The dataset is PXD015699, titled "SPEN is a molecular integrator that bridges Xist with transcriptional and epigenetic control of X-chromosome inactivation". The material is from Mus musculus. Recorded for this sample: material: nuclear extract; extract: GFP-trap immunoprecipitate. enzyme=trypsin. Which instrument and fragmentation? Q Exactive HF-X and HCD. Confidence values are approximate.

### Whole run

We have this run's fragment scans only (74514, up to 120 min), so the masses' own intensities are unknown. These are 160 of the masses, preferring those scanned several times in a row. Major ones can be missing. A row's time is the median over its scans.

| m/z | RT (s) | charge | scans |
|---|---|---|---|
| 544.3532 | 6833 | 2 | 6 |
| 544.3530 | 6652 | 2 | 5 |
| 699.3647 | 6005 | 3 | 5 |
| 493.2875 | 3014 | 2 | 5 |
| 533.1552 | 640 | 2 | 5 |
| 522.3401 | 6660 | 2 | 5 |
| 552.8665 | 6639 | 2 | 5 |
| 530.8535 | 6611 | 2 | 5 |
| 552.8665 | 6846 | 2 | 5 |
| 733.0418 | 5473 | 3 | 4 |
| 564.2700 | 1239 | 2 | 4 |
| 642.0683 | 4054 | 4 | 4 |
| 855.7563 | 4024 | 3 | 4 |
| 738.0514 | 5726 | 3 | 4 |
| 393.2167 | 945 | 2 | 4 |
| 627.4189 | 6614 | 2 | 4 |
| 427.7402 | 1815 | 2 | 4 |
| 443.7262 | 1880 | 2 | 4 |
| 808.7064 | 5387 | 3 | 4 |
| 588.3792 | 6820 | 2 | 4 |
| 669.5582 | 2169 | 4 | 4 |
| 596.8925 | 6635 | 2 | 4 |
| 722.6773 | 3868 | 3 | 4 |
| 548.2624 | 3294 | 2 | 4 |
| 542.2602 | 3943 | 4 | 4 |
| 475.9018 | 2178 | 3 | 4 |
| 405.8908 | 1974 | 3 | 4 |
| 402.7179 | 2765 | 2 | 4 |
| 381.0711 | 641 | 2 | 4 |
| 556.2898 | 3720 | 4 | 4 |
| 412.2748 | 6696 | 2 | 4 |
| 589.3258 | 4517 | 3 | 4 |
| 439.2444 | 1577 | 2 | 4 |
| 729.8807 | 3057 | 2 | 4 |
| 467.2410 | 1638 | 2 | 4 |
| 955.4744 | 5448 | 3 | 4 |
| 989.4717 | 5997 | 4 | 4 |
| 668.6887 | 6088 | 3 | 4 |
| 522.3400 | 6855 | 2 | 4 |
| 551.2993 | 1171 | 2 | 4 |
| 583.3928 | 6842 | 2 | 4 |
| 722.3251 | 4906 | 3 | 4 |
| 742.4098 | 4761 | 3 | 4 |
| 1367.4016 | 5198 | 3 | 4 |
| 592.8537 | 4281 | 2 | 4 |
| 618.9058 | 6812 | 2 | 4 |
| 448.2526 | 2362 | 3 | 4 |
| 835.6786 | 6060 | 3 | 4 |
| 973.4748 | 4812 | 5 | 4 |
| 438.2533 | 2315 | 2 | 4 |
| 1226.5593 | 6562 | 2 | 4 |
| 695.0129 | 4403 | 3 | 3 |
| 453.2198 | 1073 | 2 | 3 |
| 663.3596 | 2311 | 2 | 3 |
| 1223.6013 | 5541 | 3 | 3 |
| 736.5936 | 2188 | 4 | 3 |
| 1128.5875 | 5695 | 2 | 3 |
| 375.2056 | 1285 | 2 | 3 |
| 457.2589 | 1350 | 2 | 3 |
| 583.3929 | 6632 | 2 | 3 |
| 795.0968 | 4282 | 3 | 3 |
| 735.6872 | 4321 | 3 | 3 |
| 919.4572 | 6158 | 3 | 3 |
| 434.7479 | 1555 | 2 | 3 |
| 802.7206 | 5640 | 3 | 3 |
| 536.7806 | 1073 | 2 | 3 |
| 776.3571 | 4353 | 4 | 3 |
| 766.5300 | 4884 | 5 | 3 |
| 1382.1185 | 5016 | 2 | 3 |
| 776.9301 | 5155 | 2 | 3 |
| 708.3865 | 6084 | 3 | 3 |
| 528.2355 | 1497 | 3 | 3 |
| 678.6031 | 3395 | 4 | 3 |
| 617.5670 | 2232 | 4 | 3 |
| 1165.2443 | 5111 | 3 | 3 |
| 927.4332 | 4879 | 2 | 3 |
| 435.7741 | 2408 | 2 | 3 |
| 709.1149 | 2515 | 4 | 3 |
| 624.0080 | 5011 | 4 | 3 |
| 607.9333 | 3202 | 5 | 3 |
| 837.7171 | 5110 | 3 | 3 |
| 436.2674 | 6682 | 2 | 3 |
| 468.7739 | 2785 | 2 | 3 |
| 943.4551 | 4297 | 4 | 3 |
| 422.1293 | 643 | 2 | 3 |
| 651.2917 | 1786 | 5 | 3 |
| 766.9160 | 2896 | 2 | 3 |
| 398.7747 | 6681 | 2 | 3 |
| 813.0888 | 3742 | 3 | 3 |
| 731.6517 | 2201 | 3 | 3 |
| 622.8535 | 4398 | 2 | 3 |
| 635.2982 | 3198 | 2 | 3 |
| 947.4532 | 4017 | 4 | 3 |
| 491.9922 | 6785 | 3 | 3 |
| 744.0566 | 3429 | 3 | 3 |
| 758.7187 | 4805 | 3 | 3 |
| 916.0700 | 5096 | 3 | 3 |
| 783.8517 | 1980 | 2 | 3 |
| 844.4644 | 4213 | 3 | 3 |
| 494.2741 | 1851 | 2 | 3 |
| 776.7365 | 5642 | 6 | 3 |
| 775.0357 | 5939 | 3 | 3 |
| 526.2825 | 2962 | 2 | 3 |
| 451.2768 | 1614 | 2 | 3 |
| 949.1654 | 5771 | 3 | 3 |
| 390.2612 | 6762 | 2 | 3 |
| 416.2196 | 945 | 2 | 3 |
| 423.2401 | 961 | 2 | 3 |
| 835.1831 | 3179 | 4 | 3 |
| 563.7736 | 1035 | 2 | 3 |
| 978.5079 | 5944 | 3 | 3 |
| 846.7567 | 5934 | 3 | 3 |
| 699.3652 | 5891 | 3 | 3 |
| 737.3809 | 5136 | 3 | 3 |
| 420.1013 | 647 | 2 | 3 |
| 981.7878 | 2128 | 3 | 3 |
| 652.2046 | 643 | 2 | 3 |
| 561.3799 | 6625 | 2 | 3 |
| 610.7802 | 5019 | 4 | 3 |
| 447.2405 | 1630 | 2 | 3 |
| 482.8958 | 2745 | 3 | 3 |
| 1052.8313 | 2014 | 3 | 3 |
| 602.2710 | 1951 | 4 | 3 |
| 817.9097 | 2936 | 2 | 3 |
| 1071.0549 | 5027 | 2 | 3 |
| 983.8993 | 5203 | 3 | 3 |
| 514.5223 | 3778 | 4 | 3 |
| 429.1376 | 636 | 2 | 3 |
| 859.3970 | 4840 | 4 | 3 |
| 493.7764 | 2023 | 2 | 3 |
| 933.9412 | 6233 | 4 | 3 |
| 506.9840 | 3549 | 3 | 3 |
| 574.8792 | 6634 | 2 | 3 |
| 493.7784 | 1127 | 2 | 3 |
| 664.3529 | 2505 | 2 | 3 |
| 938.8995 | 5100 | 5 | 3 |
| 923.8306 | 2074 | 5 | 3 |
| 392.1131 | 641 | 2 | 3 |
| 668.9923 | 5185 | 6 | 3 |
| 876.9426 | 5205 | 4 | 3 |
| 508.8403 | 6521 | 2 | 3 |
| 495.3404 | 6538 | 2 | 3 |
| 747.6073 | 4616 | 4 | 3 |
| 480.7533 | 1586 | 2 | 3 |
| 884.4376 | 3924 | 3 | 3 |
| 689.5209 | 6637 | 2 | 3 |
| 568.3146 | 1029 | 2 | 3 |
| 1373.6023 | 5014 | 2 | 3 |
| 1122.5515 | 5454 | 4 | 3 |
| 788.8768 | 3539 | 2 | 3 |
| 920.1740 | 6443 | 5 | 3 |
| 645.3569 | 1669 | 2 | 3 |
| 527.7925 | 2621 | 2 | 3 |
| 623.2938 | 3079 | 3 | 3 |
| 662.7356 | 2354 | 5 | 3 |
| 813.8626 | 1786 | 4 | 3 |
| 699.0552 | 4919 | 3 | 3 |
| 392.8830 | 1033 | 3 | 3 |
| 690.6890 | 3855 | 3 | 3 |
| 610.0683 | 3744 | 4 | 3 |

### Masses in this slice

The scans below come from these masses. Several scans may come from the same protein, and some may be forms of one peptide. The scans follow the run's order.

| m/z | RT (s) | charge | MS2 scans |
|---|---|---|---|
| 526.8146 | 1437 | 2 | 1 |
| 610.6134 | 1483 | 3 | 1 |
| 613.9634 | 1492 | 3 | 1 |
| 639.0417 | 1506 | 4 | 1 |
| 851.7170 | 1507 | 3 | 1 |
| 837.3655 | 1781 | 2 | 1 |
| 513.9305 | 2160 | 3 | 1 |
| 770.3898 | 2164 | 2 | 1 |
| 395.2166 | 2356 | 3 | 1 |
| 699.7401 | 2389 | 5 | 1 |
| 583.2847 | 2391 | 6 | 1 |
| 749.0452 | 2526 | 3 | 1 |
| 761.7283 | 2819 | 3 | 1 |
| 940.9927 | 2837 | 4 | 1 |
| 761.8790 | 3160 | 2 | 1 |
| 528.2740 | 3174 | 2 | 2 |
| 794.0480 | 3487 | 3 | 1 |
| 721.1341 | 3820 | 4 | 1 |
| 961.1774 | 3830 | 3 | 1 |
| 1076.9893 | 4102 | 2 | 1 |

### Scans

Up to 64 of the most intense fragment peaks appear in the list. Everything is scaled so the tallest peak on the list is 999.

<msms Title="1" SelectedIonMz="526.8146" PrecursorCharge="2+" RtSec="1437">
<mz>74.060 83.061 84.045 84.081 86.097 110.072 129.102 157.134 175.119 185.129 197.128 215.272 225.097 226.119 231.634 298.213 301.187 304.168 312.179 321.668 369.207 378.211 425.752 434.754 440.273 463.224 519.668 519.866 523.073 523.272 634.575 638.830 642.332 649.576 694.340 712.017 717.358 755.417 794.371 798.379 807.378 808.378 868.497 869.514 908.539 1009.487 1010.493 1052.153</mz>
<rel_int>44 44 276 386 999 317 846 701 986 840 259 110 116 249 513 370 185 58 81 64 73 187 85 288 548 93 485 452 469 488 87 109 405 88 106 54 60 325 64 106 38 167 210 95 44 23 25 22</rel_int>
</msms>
Best candidate: ALLLSDHRK (fairly high, 90%)
Interpreted peaks: imm. L/I (86.10), y1-H2O (129.10), b2 (185.13), a2 (157.13), y3 (440.27), y5 (642.33), imm. K-NH3 (84.08), b3 (298.21), y6 (755.42), imm. H (110.07), y7^2 (434.75), y7 (868.50), y6^2 (378.21), y7-H2O^2 (425.75), y6-H2O^2 (369.21), y5^2 (321.67)

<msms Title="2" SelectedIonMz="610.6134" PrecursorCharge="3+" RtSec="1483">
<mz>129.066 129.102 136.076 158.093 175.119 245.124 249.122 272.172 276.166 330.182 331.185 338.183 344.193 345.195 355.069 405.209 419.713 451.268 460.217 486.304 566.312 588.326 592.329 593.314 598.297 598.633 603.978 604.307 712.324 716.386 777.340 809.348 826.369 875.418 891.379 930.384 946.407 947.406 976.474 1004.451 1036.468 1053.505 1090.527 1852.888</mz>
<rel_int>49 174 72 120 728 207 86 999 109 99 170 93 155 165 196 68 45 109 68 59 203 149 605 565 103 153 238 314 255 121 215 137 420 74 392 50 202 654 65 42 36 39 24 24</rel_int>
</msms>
Best candidate: RSSESTENINSGYETR (high, 99%)
Interpreted peaks: y1 (175.12), y7 (826.37), b8 (891.38), y6 (712.32), b7 (777.34), y7-NH3 (809.35), y1-NH3 (158.09), y2 (276.17), imm. Y (136.08), y3 (405.21), b4 (460.22), a9 (976.47), b9 (1004.45), y9 (1053.51), y9-NH3 (1036.47)

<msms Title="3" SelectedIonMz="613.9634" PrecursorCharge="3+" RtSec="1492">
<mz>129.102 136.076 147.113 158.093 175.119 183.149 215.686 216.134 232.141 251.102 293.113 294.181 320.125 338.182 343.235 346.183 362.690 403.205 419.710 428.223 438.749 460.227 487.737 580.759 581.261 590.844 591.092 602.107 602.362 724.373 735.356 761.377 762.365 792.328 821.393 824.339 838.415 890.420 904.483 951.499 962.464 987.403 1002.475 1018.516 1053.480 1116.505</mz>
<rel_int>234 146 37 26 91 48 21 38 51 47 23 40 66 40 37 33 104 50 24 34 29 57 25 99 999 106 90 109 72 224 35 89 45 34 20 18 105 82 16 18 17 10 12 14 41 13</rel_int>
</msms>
Best candidate: TSKPGS[Phospho]PGPINPAQSHGK (medium, 75%)
Interpreted peaks: y1-H2O (129.10), y7 (724.37), y8 (838.42), y7^2 (362.69), y1 (147.11), y4 (428.22), b8 (792.33), y8^2 (419.71), y8-NH3 (821.39), y9 (951.50), b10-H3PO4 (904.48), b11 (1116.51), b10 (1002.48)

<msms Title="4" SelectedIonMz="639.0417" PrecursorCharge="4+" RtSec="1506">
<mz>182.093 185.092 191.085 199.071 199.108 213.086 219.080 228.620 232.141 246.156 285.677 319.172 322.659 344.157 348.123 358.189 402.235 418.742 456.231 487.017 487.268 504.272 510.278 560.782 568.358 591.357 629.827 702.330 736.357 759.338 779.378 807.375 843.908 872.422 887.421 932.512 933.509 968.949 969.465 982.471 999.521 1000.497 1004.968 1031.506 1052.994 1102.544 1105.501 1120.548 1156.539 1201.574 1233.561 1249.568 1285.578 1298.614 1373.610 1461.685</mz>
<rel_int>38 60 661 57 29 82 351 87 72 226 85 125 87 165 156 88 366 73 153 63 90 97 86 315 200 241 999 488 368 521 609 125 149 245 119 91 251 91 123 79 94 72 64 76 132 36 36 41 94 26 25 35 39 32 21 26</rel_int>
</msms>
Best candidate: SMETPAHDRTEPSNQLDSTHSGR (high, 99%)
Interpreted peaks: a2 (191.09), y7 (759.34), y19^3 (702.33), b2 (219.08), y8 (872.42), b3 (348.12), y4 (456.23), y19^2 (1052.99), y3 (319.17), y17^2 (968.95), y4^2 (228.62), y6^2 (322.66), y9-H2O (982.47), y2 (232.14), y12 (1298.61), y22^2 (1233.56)

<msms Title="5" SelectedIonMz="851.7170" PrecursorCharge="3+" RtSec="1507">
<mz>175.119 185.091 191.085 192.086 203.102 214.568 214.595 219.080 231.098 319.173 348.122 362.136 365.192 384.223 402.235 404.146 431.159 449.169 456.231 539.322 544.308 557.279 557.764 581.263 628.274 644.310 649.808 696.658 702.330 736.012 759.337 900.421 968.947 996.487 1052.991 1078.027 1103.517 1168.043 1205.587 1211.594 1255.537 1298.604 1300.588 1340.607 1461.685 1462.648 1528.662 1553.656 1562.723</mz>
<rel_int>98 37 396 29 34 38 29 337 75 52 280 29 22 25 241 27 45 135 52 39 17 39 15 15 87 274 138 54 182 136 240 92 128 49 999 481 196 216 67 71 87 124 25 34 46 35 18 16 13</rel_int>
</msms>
The same neutral mass as scan 4, in a different charge state and at about the same time. Shared peaks include scan 4's b2, b3, y3, y4, y7, y12, y17^2 and y19^2.
Best candidate: SMETPAHDRTEPSNQLDSTHSGR (high, 99%)
Interpreted peaks: y19^2 (1052.99), a2 (191.09), b2 (219.08), b3 (348.12), y6 (644.31), y7 (759.34), y21^2 (1168.04), y20^2 (1103.52), y12^2 (649.81), y20^3 (736.01), b4 (449.17), y17^2 (968.95), y12 (1298.60), y1 (175.12), y16^2 (900.42), b11 (1255.54), b11^2 (628.27), int(ET) (231.10), y3 (319.17), y4 (456.23), b4-H2O (431.16), y5 (557.28), int(PS) (185.09), int(ET-CO) (203.10), a2 iso1 (192.09), int(MET) (362.14), b14 (1553.66), y10^2 (557.76)

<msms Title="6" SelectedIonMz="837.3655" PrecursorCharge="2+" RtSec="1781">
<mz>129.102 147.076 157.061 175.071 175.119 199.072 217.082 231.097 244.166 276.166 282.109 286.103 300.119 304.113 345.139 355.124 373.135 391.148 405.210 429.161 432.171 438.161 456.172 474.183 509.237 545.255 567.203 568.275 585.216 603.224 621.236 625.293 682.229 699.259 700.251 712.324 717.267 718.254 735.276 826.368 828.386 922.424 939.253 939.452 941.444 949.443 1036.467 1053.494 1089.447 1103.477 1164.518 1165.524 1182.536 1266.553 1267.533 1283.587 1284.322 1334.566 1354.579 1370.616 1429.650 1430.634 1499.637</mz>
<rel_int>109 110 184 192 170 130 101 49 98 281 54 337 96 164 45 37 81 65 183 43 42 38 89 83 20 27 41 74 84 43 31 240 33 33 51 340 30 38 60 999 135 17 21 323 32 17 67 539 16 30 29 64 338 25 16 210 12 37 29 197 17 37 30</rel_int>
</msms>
Relative to scan 2, the neutral mass is about 156.10 Da lighter. The peaks in common include that scan's y1, y2, y3, y6, y7 and y9. Shifted by that mass: that scan's b4 to 304.11 (b3 here), b7 to 621.24 (b6 here), b8 to 735.28 (b7 here).
Best candidate: SSESTENINSGYETR (high, 99%)
Interpreted peaks: y7 (826.37), y9 (1053.49), y6 (712.32), y10 (1182.54), b3-H2O (286.10), y8 (939.45), y2 (276.17), y5 (625.29), y11 (1283.59), y12 (1370.62), b2 (175.07), b2-H2O (157.06), y3 (405.21), y1 (175.12), b3 (304.11), int(SE-H2O) (199.07), a2 (147.08), int(SE) (217.08), b5-H2O (474.18), b4-H2O (373.14), y4 (568.28), y9-NH3 (1036.47), b4 (391.15), b7 (735.28), int(TE) (231.10), int(TEN) (345.14), b6-H2O (603.22), int(STEN) (432.17), b7-NH3 (718.25), b6 (621.24), b7-H2O (717.27), y10-H2O (1164.52), y11-NH3 (1266.55), y8-NH3 (922.42)

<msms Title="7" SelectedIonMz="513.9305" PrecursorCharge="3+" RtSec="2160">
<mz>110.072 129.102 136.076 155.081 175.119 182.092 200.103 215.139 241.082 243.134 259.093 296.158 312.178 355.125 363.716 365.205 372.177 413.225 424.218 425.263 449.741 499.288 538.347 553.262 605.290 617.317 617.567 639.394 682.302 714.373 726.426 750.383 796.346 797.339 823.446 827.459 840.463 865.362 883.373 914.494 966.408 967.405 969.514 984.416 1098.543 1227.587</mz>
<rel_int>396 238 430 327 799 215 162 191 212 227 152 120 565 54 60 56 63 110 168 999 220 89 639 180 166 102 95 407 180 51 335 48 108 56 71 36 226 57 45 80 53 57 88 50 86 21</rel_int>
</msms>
Best candidate: QALEEENSTILHR (high, 99%)
Interpreted peaks: y3 (425.26), y1 (175.12), y4 (538.35), y2 (312.18), y5 (639.39), imm. H (110.07), y6 (726.43), int(LE) (243.13), y7 (840.46), b2-H2O (182.09), int(EE-H2O) (241.08), int(TI) (215.14), b6-H2O (682.30), b5-H2O (553.26), b4-H2O (424.22), b2 (200.10), int(EE) (259.09), b3-NH3 (296.16), b7-H2O (796.35), y8 (969.51), y7-NH3 (823.45), int(LEE) (372.18), y6^2 (363.72), b7-NH3 (797.34), b8-H2O (883.37), y10 (1227.59)

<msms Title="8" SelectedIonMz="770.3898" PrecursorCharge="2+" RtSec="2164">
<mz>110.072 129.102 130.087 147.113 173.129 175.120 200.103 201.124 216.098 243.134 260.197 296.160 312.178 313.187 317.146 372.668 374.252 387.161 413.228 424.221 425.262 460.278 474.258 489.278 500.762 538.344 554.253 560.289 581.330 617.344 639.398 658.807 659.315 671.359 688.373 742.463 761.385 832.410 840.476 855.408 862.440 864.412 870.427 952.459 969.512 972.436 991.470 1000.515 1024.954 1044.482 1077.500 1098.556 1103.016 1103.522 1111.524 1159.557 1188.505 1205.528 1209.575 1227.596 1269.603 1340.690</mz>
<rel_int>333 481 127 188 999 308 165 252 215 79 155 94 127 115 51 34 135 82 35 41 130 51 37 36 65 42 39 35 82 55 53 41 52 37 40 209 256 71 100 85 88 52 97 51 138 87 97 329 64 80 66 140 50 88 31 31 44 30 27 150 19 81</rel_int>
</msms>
The same neutral mass as scan 7, at another charge and at about the same time. Recurring here: scan 7's y1, y2, y3, y4, y5, y7, y8 and y10.
Best candidate: QALEEENSTILHR (high, 99%)
Interpreted peaks: imm. H (110.07), y1 (175.12), parent-H2O^2 (761.39), b2 (200.10), y10 (1227.60), y9 (1098.56), y8 (969.51), y3 (425.26), y2 (312.18), b3 (313.19), y7 (840.48), b3-NH3 (296.16), y11 (1340.69), y5 (639.40), y4 (538.34), b4-H2O (424.22)

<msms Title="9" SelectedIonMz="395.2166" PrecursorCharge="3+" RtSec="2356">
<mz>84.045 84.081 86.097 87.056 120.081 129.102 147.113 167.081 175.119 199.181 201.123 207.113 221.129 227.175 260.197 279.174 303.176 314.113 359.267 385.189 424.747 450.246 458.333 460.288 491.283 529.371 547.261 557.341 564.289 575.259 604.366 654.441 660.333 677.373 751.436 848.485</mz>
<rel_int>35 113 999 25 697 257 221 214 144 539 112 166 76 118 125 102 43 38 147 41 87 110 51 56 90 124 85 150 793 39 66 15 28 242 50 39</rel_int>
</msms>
Best candidate: FTSPFLSEKK (high, 99%)
Interpreted peaks: imm. L/I (86.10), imm. F (120.08), y1-H2O (129.10), y1 (147.11), imm. K-NH3 (84.08), y4 (491.28), y7^2 (424.75), a2 (221.13), y5 (604.37), y6 (751.44), y7 (848.49), imm. E-H2O (84.05)

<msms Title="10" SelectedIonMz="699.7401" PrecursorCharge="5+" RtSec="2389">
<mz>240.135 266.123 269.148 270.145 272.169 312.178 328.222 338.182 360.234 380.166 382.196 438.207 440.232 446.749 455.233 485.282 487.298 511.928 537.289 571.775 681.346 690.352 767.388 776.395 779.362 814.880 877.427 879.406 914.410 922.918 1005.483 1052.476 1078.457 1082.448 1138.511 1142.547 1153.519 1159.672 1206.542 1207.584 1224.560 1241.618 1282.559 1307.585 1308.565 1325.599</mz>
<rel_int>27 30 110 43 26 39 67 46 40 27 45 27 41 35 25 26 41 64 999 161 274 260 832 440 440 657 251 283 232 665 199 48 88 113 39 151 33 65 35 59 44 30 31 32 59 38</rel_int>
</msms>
Best candidate: ILTKPDSHWEATATVSEADNSVHQNPEPQHR (high, 99%)
Interpreted peaks: y4 (537.29), b14-H2O^2 (767.39), y16^2 (922.92), y14^2 (814.88), b14^2 (776.40), y13^2 (779.36), y15^2 (879.41), b12-H2O^2 (681.35), b12^2 (690.35), y7 (877.43), y16-NH3^2 (914.41), y8 (1005.48), y9^2 (571.78), y9 (1142.55), y4^2 (269.15), b3 (328.22), y6^2 (382.20), y3 (440.23), y2 (312.18), b8^2 (446.75), int(HQ) (266.12), y10 (1241.62), int(HQN) (380.17), int(NSVH) (438.21)

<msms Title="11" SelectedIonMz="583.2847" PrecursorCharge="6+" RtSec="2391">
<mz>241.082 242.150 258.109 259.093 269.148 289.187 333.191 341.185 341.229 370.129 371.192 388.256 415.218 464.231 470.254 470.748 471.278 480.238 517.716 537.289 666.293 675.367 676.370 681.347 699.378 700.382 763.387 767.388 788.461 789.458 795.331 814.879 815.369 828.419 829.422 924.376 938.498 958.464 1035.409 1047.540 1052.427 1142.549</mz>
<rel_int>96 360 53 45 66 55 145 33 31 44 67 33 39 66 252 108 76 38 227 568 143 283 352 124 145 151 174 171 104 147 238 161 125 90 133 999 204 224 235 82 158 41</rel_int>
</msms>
Same neutral mass as scan 10, in a different charge state and at about the same time. The peaks in common include that scan's y4, y4^2, y9 and y14^2.
Best candidate: ILTKPDSHWEATATVSEADNSVHQNPEPQHR (low, 60%)
Interpreted peaks: y4 (537.29), y6 (763.39), b14-H2O^2 (767.39), y14^2 (814.88), b12-H2O^2 (681.35), y4^2 (269.15), y9 (1142.55)
Further peaks fit a co-eluting peptide: IQEESDMWK, charge 2, m/z 583.26; its peaks: b2 (242.15), y2 (333.19), b3 (371.19), y3 (464.23), y5 (666.29), y6 (795.33), y7 (924.38)

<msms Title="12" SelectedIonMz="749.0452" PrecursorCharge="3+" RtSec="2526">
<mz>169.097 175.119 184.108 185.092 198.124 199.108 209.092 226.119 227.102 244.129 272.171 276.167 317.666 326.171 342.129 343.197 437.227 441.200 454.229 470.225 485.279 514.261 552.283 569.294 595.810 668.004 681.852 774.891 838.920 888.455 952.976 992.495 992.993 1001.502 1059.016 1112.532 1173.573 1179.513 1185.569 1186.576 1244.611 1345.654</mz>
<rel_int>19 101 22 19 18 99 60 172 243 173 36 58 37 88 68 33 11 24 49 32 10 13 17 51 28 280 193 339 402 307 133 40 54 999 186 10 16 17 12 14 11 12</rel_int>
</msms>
Best candidate: KDPEVQWTASTSVEQVRER (high, 99%)
Interpreted peaks: y17^2 (1001.50), y14^2 (838.92), y13^2 (774.89), y15^2 (888.46), y17^3 (668.00), b2-NH3 (227.10), y12^2 (681.85), y18^2 (1059.02), b2 (244.13), b2-H2O (226.12), y16^2 (952.98), y1 (175.12), int(PEV) (326.17), int(DPE) (342.13), y17-NH3^2 (992.99), b5 (569.29), int(PEVQ) (454.23), y17-H2O^2 (992.50), b4 (470.23), y10^2 (595.81), int(DPEV) (441.20)

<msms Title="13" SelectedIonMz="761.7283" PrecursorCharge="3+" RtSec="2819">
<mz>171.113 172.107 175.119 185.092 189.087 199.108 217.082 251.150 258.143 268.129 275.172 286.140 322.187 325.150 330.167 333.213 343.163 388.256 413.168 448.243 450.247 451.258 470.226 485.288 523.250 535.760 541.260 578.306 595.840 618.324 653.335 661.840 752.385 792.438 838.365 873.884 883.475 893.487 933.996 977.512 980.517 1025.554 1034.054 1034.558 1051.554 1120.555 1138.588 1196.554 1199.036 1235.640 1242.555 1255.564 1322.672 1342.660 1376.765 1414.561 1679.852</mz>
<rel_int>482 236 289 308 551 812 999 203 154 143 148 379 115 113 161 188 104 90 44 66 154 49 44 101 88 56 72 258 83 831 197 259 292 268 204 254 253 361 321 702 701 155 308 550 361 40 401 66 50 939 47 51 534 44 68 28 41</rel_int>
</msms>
Best candidate: SELSTNNSLFRPPVESHIQK (fairly high, 90%)
Interpreted peaks: b2 (217.08), y17^2 (977.51), a2 (189.09), y9 (1034.56), y16^2 (934.00), y18^2 (1034.05), y15^2 (883.48), b3 (330.17), y2-NH3 (258.14), y2 (275.17), y3 (388.26), y10^2 (595.84)
Further peaks fit a co-eluting peptide: TPSPSASTTLQQFR, charge 2, m/z 760.89; its peaks: y1 (175.12), b2 (199.11), b3 (286.14), y2 (322.19), y3 (450.25), b5 (470.23), b6 (541.26), y4 (578.31), y6 (792.44), y7 (893.49), y8 (980.52), y9 (1051.55), y10 (1138.59), y11 (1235.64), y12 (1322.67)

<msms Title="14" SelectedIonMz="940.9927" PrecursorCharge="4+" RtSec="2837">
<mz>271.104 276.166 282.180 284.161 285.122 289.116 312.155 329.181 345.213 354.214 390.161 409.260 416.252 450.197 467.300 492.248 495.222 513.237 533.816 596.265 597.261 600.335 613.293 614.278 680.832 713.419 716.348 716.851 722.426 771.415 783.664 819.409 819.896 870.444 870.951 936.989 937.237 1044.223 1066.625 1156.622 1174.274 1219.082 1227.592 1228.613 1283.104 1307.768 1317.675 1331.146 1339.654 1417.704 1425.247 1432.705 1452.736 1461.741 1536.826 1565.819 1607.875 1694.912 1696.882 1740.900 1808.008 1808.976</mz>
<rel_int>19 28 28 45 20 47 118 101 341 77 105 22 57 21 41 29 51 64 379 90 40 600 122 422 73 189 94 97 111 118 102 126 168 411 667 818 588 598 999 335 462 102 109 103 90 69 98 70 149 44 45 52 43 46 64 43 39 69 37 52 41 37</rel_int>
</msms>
Best candidate: QLSSNTPALSQNHAPQAHALSANDQLPQKLPSAPTK (fairly high, 90%)
Interpreted peaks: y10 (1066.63), y6 (600.34), y30^3 (1044.22), b6-NH3 (614.28), y10^2 (533.82), y3 (345.21), y22^2 (1156.62), y7 (713.42), b26-NH3^2 (1339.65), b6-H2O (613.29), y22^3 (771.42), b3-NH3 (312.16), b24^2 (1227.59), int(SSNT) (390.16), b24-NH3^2 (1219.08), b3 (329.18), y25^2 (1317.68), b14-NH3^2 (716.85), b14-H2O^2 (716.35), b25-NH3^2 (1283.10), int(PQK) (354.21), b13-H2O^2 (680.83), y16 (1694.91), y12 (1307.77), b5-NH3 (513.24), y14 (1536.83), y4 (416.25), int(SSN) (289.12), y27^2 (1425.25), y30^2 (1565.82), int(LPQK) (467.30), y17 (1808.01), y15 (1607.88), int(PAL) (282.18), int(SSN-H2O) (271.10)

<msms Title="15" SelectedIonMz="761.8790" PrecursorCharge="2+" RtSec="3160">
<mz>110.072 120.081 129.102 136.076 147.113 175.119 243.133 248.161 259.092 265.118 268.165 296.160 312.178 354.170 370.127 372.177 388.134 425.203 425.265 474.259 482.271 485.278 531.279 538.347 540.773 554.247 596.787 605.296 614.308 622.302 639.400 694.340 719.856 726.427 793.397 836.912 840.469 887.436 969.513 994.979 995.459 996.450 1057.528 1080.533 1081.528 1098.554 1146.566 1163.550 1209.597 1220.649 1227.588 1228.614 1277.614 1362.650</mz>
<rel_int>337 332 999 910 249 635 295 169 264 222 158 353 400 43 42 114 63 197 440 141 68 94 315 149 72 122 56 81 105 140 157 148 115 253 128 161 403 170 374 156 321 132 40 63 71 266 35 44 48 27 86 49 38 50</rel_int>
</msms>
Against scan 8, this peptide measures about 17.02 Da lighter. The peaks in common include that scan's y2, y3, y4, y5, y7, y8, y9 and y10. Moved by the same mass: scan 8's b3 to 296.16.
Best candidate: [Gln->pyro-Glu]-QALEEENSTILHR (high, 99%)
Interpreted peaks: y1 (175.12), y3 (425.27), y7 (840.47), y2 (312.18), y8 (969.51), b3 (296.16), imm. H (110.07), int(LE) (243.13), y9 (1098.55), int(EE) (259.09), y6 (726.43), b4 (425.20), a3 (268.17), y5 (639.40), y4 (538.35), b5 (554.25), int(LEE) (372.18), y10^2 (614.31), y10 (1227.59), y10-H2O^2 (605.30), y9-H2O^2 (540.77), y9-NH3 (1081.53), int(EEE) (388.13), y10-H2O (1209.60), int(EEE-H2O) (370.13)

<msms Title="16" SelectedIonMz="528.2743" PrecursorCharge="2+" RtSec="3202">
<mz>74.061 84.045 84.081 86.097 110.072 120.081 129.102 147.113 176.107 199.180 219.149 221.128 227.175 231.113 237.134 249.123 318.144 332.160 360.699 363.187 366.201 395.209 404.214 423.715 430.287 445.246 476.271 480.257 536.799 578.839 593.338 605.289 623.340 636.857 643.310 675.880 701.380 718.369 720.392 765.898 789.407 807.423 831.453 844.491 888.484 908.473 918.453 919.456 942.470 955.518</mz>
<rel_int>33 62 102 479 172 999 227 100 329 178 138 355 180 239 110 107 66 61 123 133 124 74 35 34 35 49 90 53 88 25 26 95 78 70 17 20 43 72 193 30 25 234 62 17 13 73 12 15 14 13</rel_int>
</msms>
Against scan 9, this peptide measures about 128.09 Da lighter. Recurring here: scan 9's y1. Moved by the same mass, divided by the ion's charge: scan 9's y4 to 363.19 (y3 here), y5 to 476.27 (y4 here), y6 to 623.34 (y5 here), y7 to 720.39 (y6 here), y7^2 to 360.70 (y6^2 here).
Best candidate: FTSPFLSEK (high, 99%)
Interpreted peaks: imm. F (120.08), imm. L/I (86.10), a2 (221.13), b2-H2O (231.11), y7 (807.42), y1-H2O (129.10), y6 (720.39), y3 (363.19), y6^2 (360.70), b2 (249.12), imm. K-NH3 (84.08), y1 (147.11), y4 (476.27), y5 (623.34), y7-H2O^2 (395.21), y8 (908.47), b3-H2O (318.14), imm. E-H2O (84.05), int(SPF) (332.16), int(SPFL) (445.25), y7^2 (404.21), imm. T (74.06), y7-H2O (789.41)

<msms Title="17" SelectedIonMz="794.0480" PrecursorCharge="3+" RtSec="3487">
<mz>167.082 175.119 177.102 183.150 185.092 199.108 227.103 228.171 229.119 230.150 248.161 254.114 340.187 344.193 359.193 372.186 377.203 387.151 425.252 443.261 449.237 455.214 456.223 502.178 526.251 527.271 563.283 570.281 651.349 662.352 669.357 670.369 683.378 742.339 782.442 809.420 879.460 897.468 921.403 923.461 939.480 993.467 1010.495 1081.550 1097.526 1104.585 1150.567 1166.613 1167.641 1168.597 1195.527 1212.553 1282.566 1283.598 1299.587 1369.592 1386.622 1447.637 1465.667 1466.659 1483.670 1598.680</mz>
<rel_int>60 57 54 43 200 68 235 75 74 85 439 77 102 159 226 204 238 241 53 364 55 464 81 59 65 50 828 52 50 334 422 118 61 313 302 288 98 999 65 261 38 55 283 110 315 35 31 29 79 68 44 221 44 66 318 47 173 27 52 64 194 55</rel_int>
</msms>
Best candidate: VKGSAPEIDPSSDSSNFVWETK (high, 99%)
Interpreted peaks: b9 (897.47), y4 (563.28), int(PEID) (455.21), y2 (248.16), b7 (669.36), b5 (443.26), y5 (662.35), y11 (1299.59), y9 (1097.53), y13^2 (742.34), b8 (782.44), y6 (809.42), y8 (1010.50), y7 (923.46), int(DPSS) (387.15), y3 (377.20), int(PE) (227.10), y3-H2O (359.19), y10 (1212.55), int(PS) (185.09), y13 (1483.67), y12 (1386.62), int(KGSA) (344.19), b11 (1081.55), int(PEI) (340.19), b9-H2O (879.46), y2-H2O (230.15), b2 (228.17), int(ID) (229.12), int(PE-CO) (199.11), y13-H2O iso1 (1466.66), int(PS-H2O) (167.08), y8-NH3 (993.47), b9^2 (449.24), b5-H2O (425.25), y13-H2O (1465.67), b7-H2O (651.35), y12-NH3 (1369.59), y10-NH3 (1195.53), y11-NH3 (1282.57), b12-H2O (1150.57)

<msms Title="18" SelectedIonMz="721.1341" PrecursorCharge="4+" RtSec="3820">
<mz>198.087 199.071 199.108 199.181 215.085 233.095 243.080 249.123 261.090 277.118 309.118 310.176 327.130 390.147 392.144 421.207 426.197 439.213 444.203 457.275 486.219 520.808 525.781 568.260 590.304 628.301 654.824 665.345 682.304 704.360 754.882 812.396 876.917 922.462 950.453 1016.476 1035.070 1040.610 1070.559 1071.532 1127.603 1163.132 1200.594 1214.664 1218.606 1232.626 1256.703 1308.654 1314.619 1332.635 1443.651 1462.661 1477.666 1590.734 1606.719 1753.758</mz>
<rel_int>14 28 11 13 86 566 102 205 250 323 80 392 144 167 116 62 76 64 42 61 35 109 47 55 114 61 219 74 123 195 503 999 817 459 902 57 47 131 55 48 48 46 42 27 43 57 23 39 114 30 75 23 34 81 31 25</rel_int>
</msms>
Best candidate: ESQVIADAEVVQEQVKEETAIKPAAAK (low, 60%)
Interpreted peaks: b3-H2O (327.13), b4-H2O (426.20), y5 (457.28), y21^2 (1127.60), y22^2 (1163.13), b4 (444.20), b2-H2O (199.07), y12 (1256.70)

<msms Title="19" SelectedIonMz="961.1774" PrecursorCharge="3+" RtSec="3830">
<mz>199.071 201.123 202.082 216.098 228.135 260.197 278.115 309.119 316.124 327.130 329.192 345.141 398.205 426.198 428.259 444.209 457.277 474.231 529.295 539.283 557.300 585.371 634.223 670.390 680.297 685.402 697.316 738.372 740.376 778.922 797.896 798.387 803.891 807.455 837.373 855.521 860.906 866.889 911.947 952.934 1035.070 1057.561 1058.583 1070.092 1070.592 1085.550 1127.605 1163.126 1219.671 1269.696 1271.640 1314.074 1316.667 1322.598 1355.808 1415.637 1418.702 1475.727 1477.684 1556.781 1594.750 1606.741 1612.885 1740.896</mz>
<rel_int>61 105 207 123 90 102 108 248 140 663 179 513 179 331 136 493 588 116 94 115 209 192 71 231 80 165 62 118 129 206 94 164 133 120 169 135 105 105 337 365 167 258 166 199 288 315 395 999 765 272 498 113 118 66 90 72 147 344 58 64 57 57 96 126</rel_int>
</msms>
Best candidate: ESQVIADAEVVQEQVKEETAIKPAAAK (fairly high, 90%)
Interpreted peaks: y22^2 (1163.13), y23^2 (1219.67), b3-H2O (327.13), y5 (457.28), b3 (345.14), b4 (444.21), y21^2 (1127.61), b4-H2O (426.20), y20^2 iso1 (1070.59), b5 (557.30), y20^2 (1070.09), y6 (585.37), int(SQ) (216.10), b5-H2O (539.28), y2-NH3 (201.12), y15 (1612.89), int(QV) (228.14), y13 (1355.81), b2-H2O (199.07)

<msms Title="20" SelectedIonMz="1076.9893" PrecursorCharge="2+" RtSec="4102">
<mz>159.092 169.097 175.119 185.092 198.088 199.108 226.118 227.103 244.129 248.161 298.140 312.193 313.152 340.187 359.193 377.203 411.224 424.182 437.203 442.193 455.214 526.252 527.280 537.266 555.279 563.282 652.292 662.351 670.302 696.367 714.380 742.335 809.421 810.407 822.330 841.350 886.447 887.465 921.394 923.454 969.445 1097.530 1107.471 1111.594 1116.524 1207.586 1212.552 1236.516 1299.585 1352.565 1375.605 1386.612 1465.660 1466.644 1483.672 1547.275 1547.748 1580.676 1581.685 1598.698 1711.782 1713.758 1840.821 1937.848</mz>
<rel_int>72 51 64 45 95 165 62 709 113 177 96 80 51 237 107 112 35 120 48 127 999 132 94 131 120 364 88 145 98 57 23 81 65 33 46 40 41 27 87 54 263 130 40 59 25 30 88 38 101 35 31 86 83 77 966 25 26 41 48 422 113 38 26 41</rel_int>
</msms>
Compared with scan 17, this peptide measures about 227.16 Da lighter. The peaks in common include that scan's y6, y7, y9, y10, y11, y12, y13 and y13^2. Moved by the same mass: scan 17's b7 to 442.19 (b5 here), b8 to 555.28 (b6 here), b9 to 670.30 (b7 here).
Best candidate: GSAPEIDPSSDSSNFVWETK (high, 99%)
Interpreted peaks: int(PEID) (455.21), y13 (1483.67), int(PE) (227.10), y14 (1598.70), y4 (563.28), y17^2 (969.45), int(PEI) (340.19), y2 (248.16), int(PE-CO) (199.11), y5 (662.35), b6-H2O (537.27), y9 (1097.53), b5 (442.19), b6 (555.28), b5-H2O (424.18), y15 (1711.78), y3 (377.20), y3-H2O (359.19), y11 (1299.59), b7 (670.30), int(APE) (298.14), b3-H2O (198.09), a6 (527.28), b7-H2O (652.29), y10 (1212.55), y12 (1386.61), y13-H2O (1465.66), y13^2 (742.34), y13-NH3 (1466.64), imm. W (159.09), y6 (809.42), y7 (923.45), b4 (313.15), int(AP) (169.10), y14-NH3 (1581.69), int(PS) (185.09), y14-H2O (1580.68), int(APEI) (411.22), y16 (1840.82)

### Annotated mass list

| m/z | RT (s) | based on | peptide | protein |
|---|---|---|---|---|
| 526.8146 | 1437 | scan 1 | ALLLSDHRK | Kmt2e |
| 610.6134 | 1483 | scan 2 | RSSESTENINSGYETR | Kmt2e |
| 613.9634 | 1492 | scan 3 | TSKPGS[Phospho]PGPINPAQSHGK (uncertain) | Kmt2e, if the peptide is right |
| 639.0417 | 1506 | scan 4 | SMETPAHDRTEPSNQLDSTHSGR | Kmt2e |
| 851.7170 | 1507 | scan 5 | SMETPAHDRTEPSNQLDSTHSGR | Kmt2e |
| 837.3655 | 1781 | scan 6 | SSESTENINSGYETR | Kmt2e |
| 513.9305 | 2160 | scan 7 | QALEEENSTILHR | Kmt2e |
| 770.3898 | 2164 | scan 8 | QALEEENSTILHR | Kmt2e |
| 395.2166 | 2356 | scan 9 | FTSPFLSEKK | Kmt2e |
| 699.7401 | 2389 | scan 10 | ILTKPDSHWEATATVSEADNSVHQNPEPQHR | Kmt2e |
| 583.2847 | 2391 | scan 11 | ILTKPDSHWEATATVSEADNSVHQNPEPQHR (uncertain) | Kmt2e, if the peptide is right |
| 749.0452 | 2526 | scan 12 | KDPEVQWTASTSVEQVRER | Kmt2e |
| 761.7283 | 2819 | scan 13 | SELSTNNSLFRPPVESHIQK | Kmt2e |
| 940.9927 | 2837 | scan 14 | QLSSNTPALSQNHAPQAHALSANDQLPQKLPSAPTK | Kmt2e |
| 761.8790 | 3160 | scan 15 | [Gln->pyro-Glu]-QALEEENSTILHR | Kmt2e |
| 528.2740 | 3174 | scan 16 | FTSPFLSEK | Kmt2e |
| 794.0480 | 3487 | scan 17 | VKGSAPEIDPSSDSSNFVWETK | Kmt2e |
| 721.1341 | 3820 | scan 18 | ESQVIADAEVVQEQVKEETAIKPAAAK (uncertain) | Kmt2e, if the peptide is right |
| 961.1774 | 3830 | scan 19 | ESQVIADAEVVQEQVKEETAIKPAAAK | Kmt2e |
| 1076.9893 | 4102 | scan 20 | GSAPEIDPSSDSSNFVWETK | Kmt2e |

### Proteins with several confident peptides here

- Scans 1, 2, 4, 5, 6, 7, 8, 9, 10, 12, 13, 14, 15, 16, 17, 19 and 20: 14 peptides of Inactive histone-lysine N-methyltransferase 2E (Kmt2e, Q3UG20). These scans cover residues 255-276, 319-338, 473-488, 618-644, 793-802, 822-834, 1038-1060, 1255-1273, 1278-1286 and 1377-1443 of its 1868 residues. Scans 3, 11 and 18 may belong here too.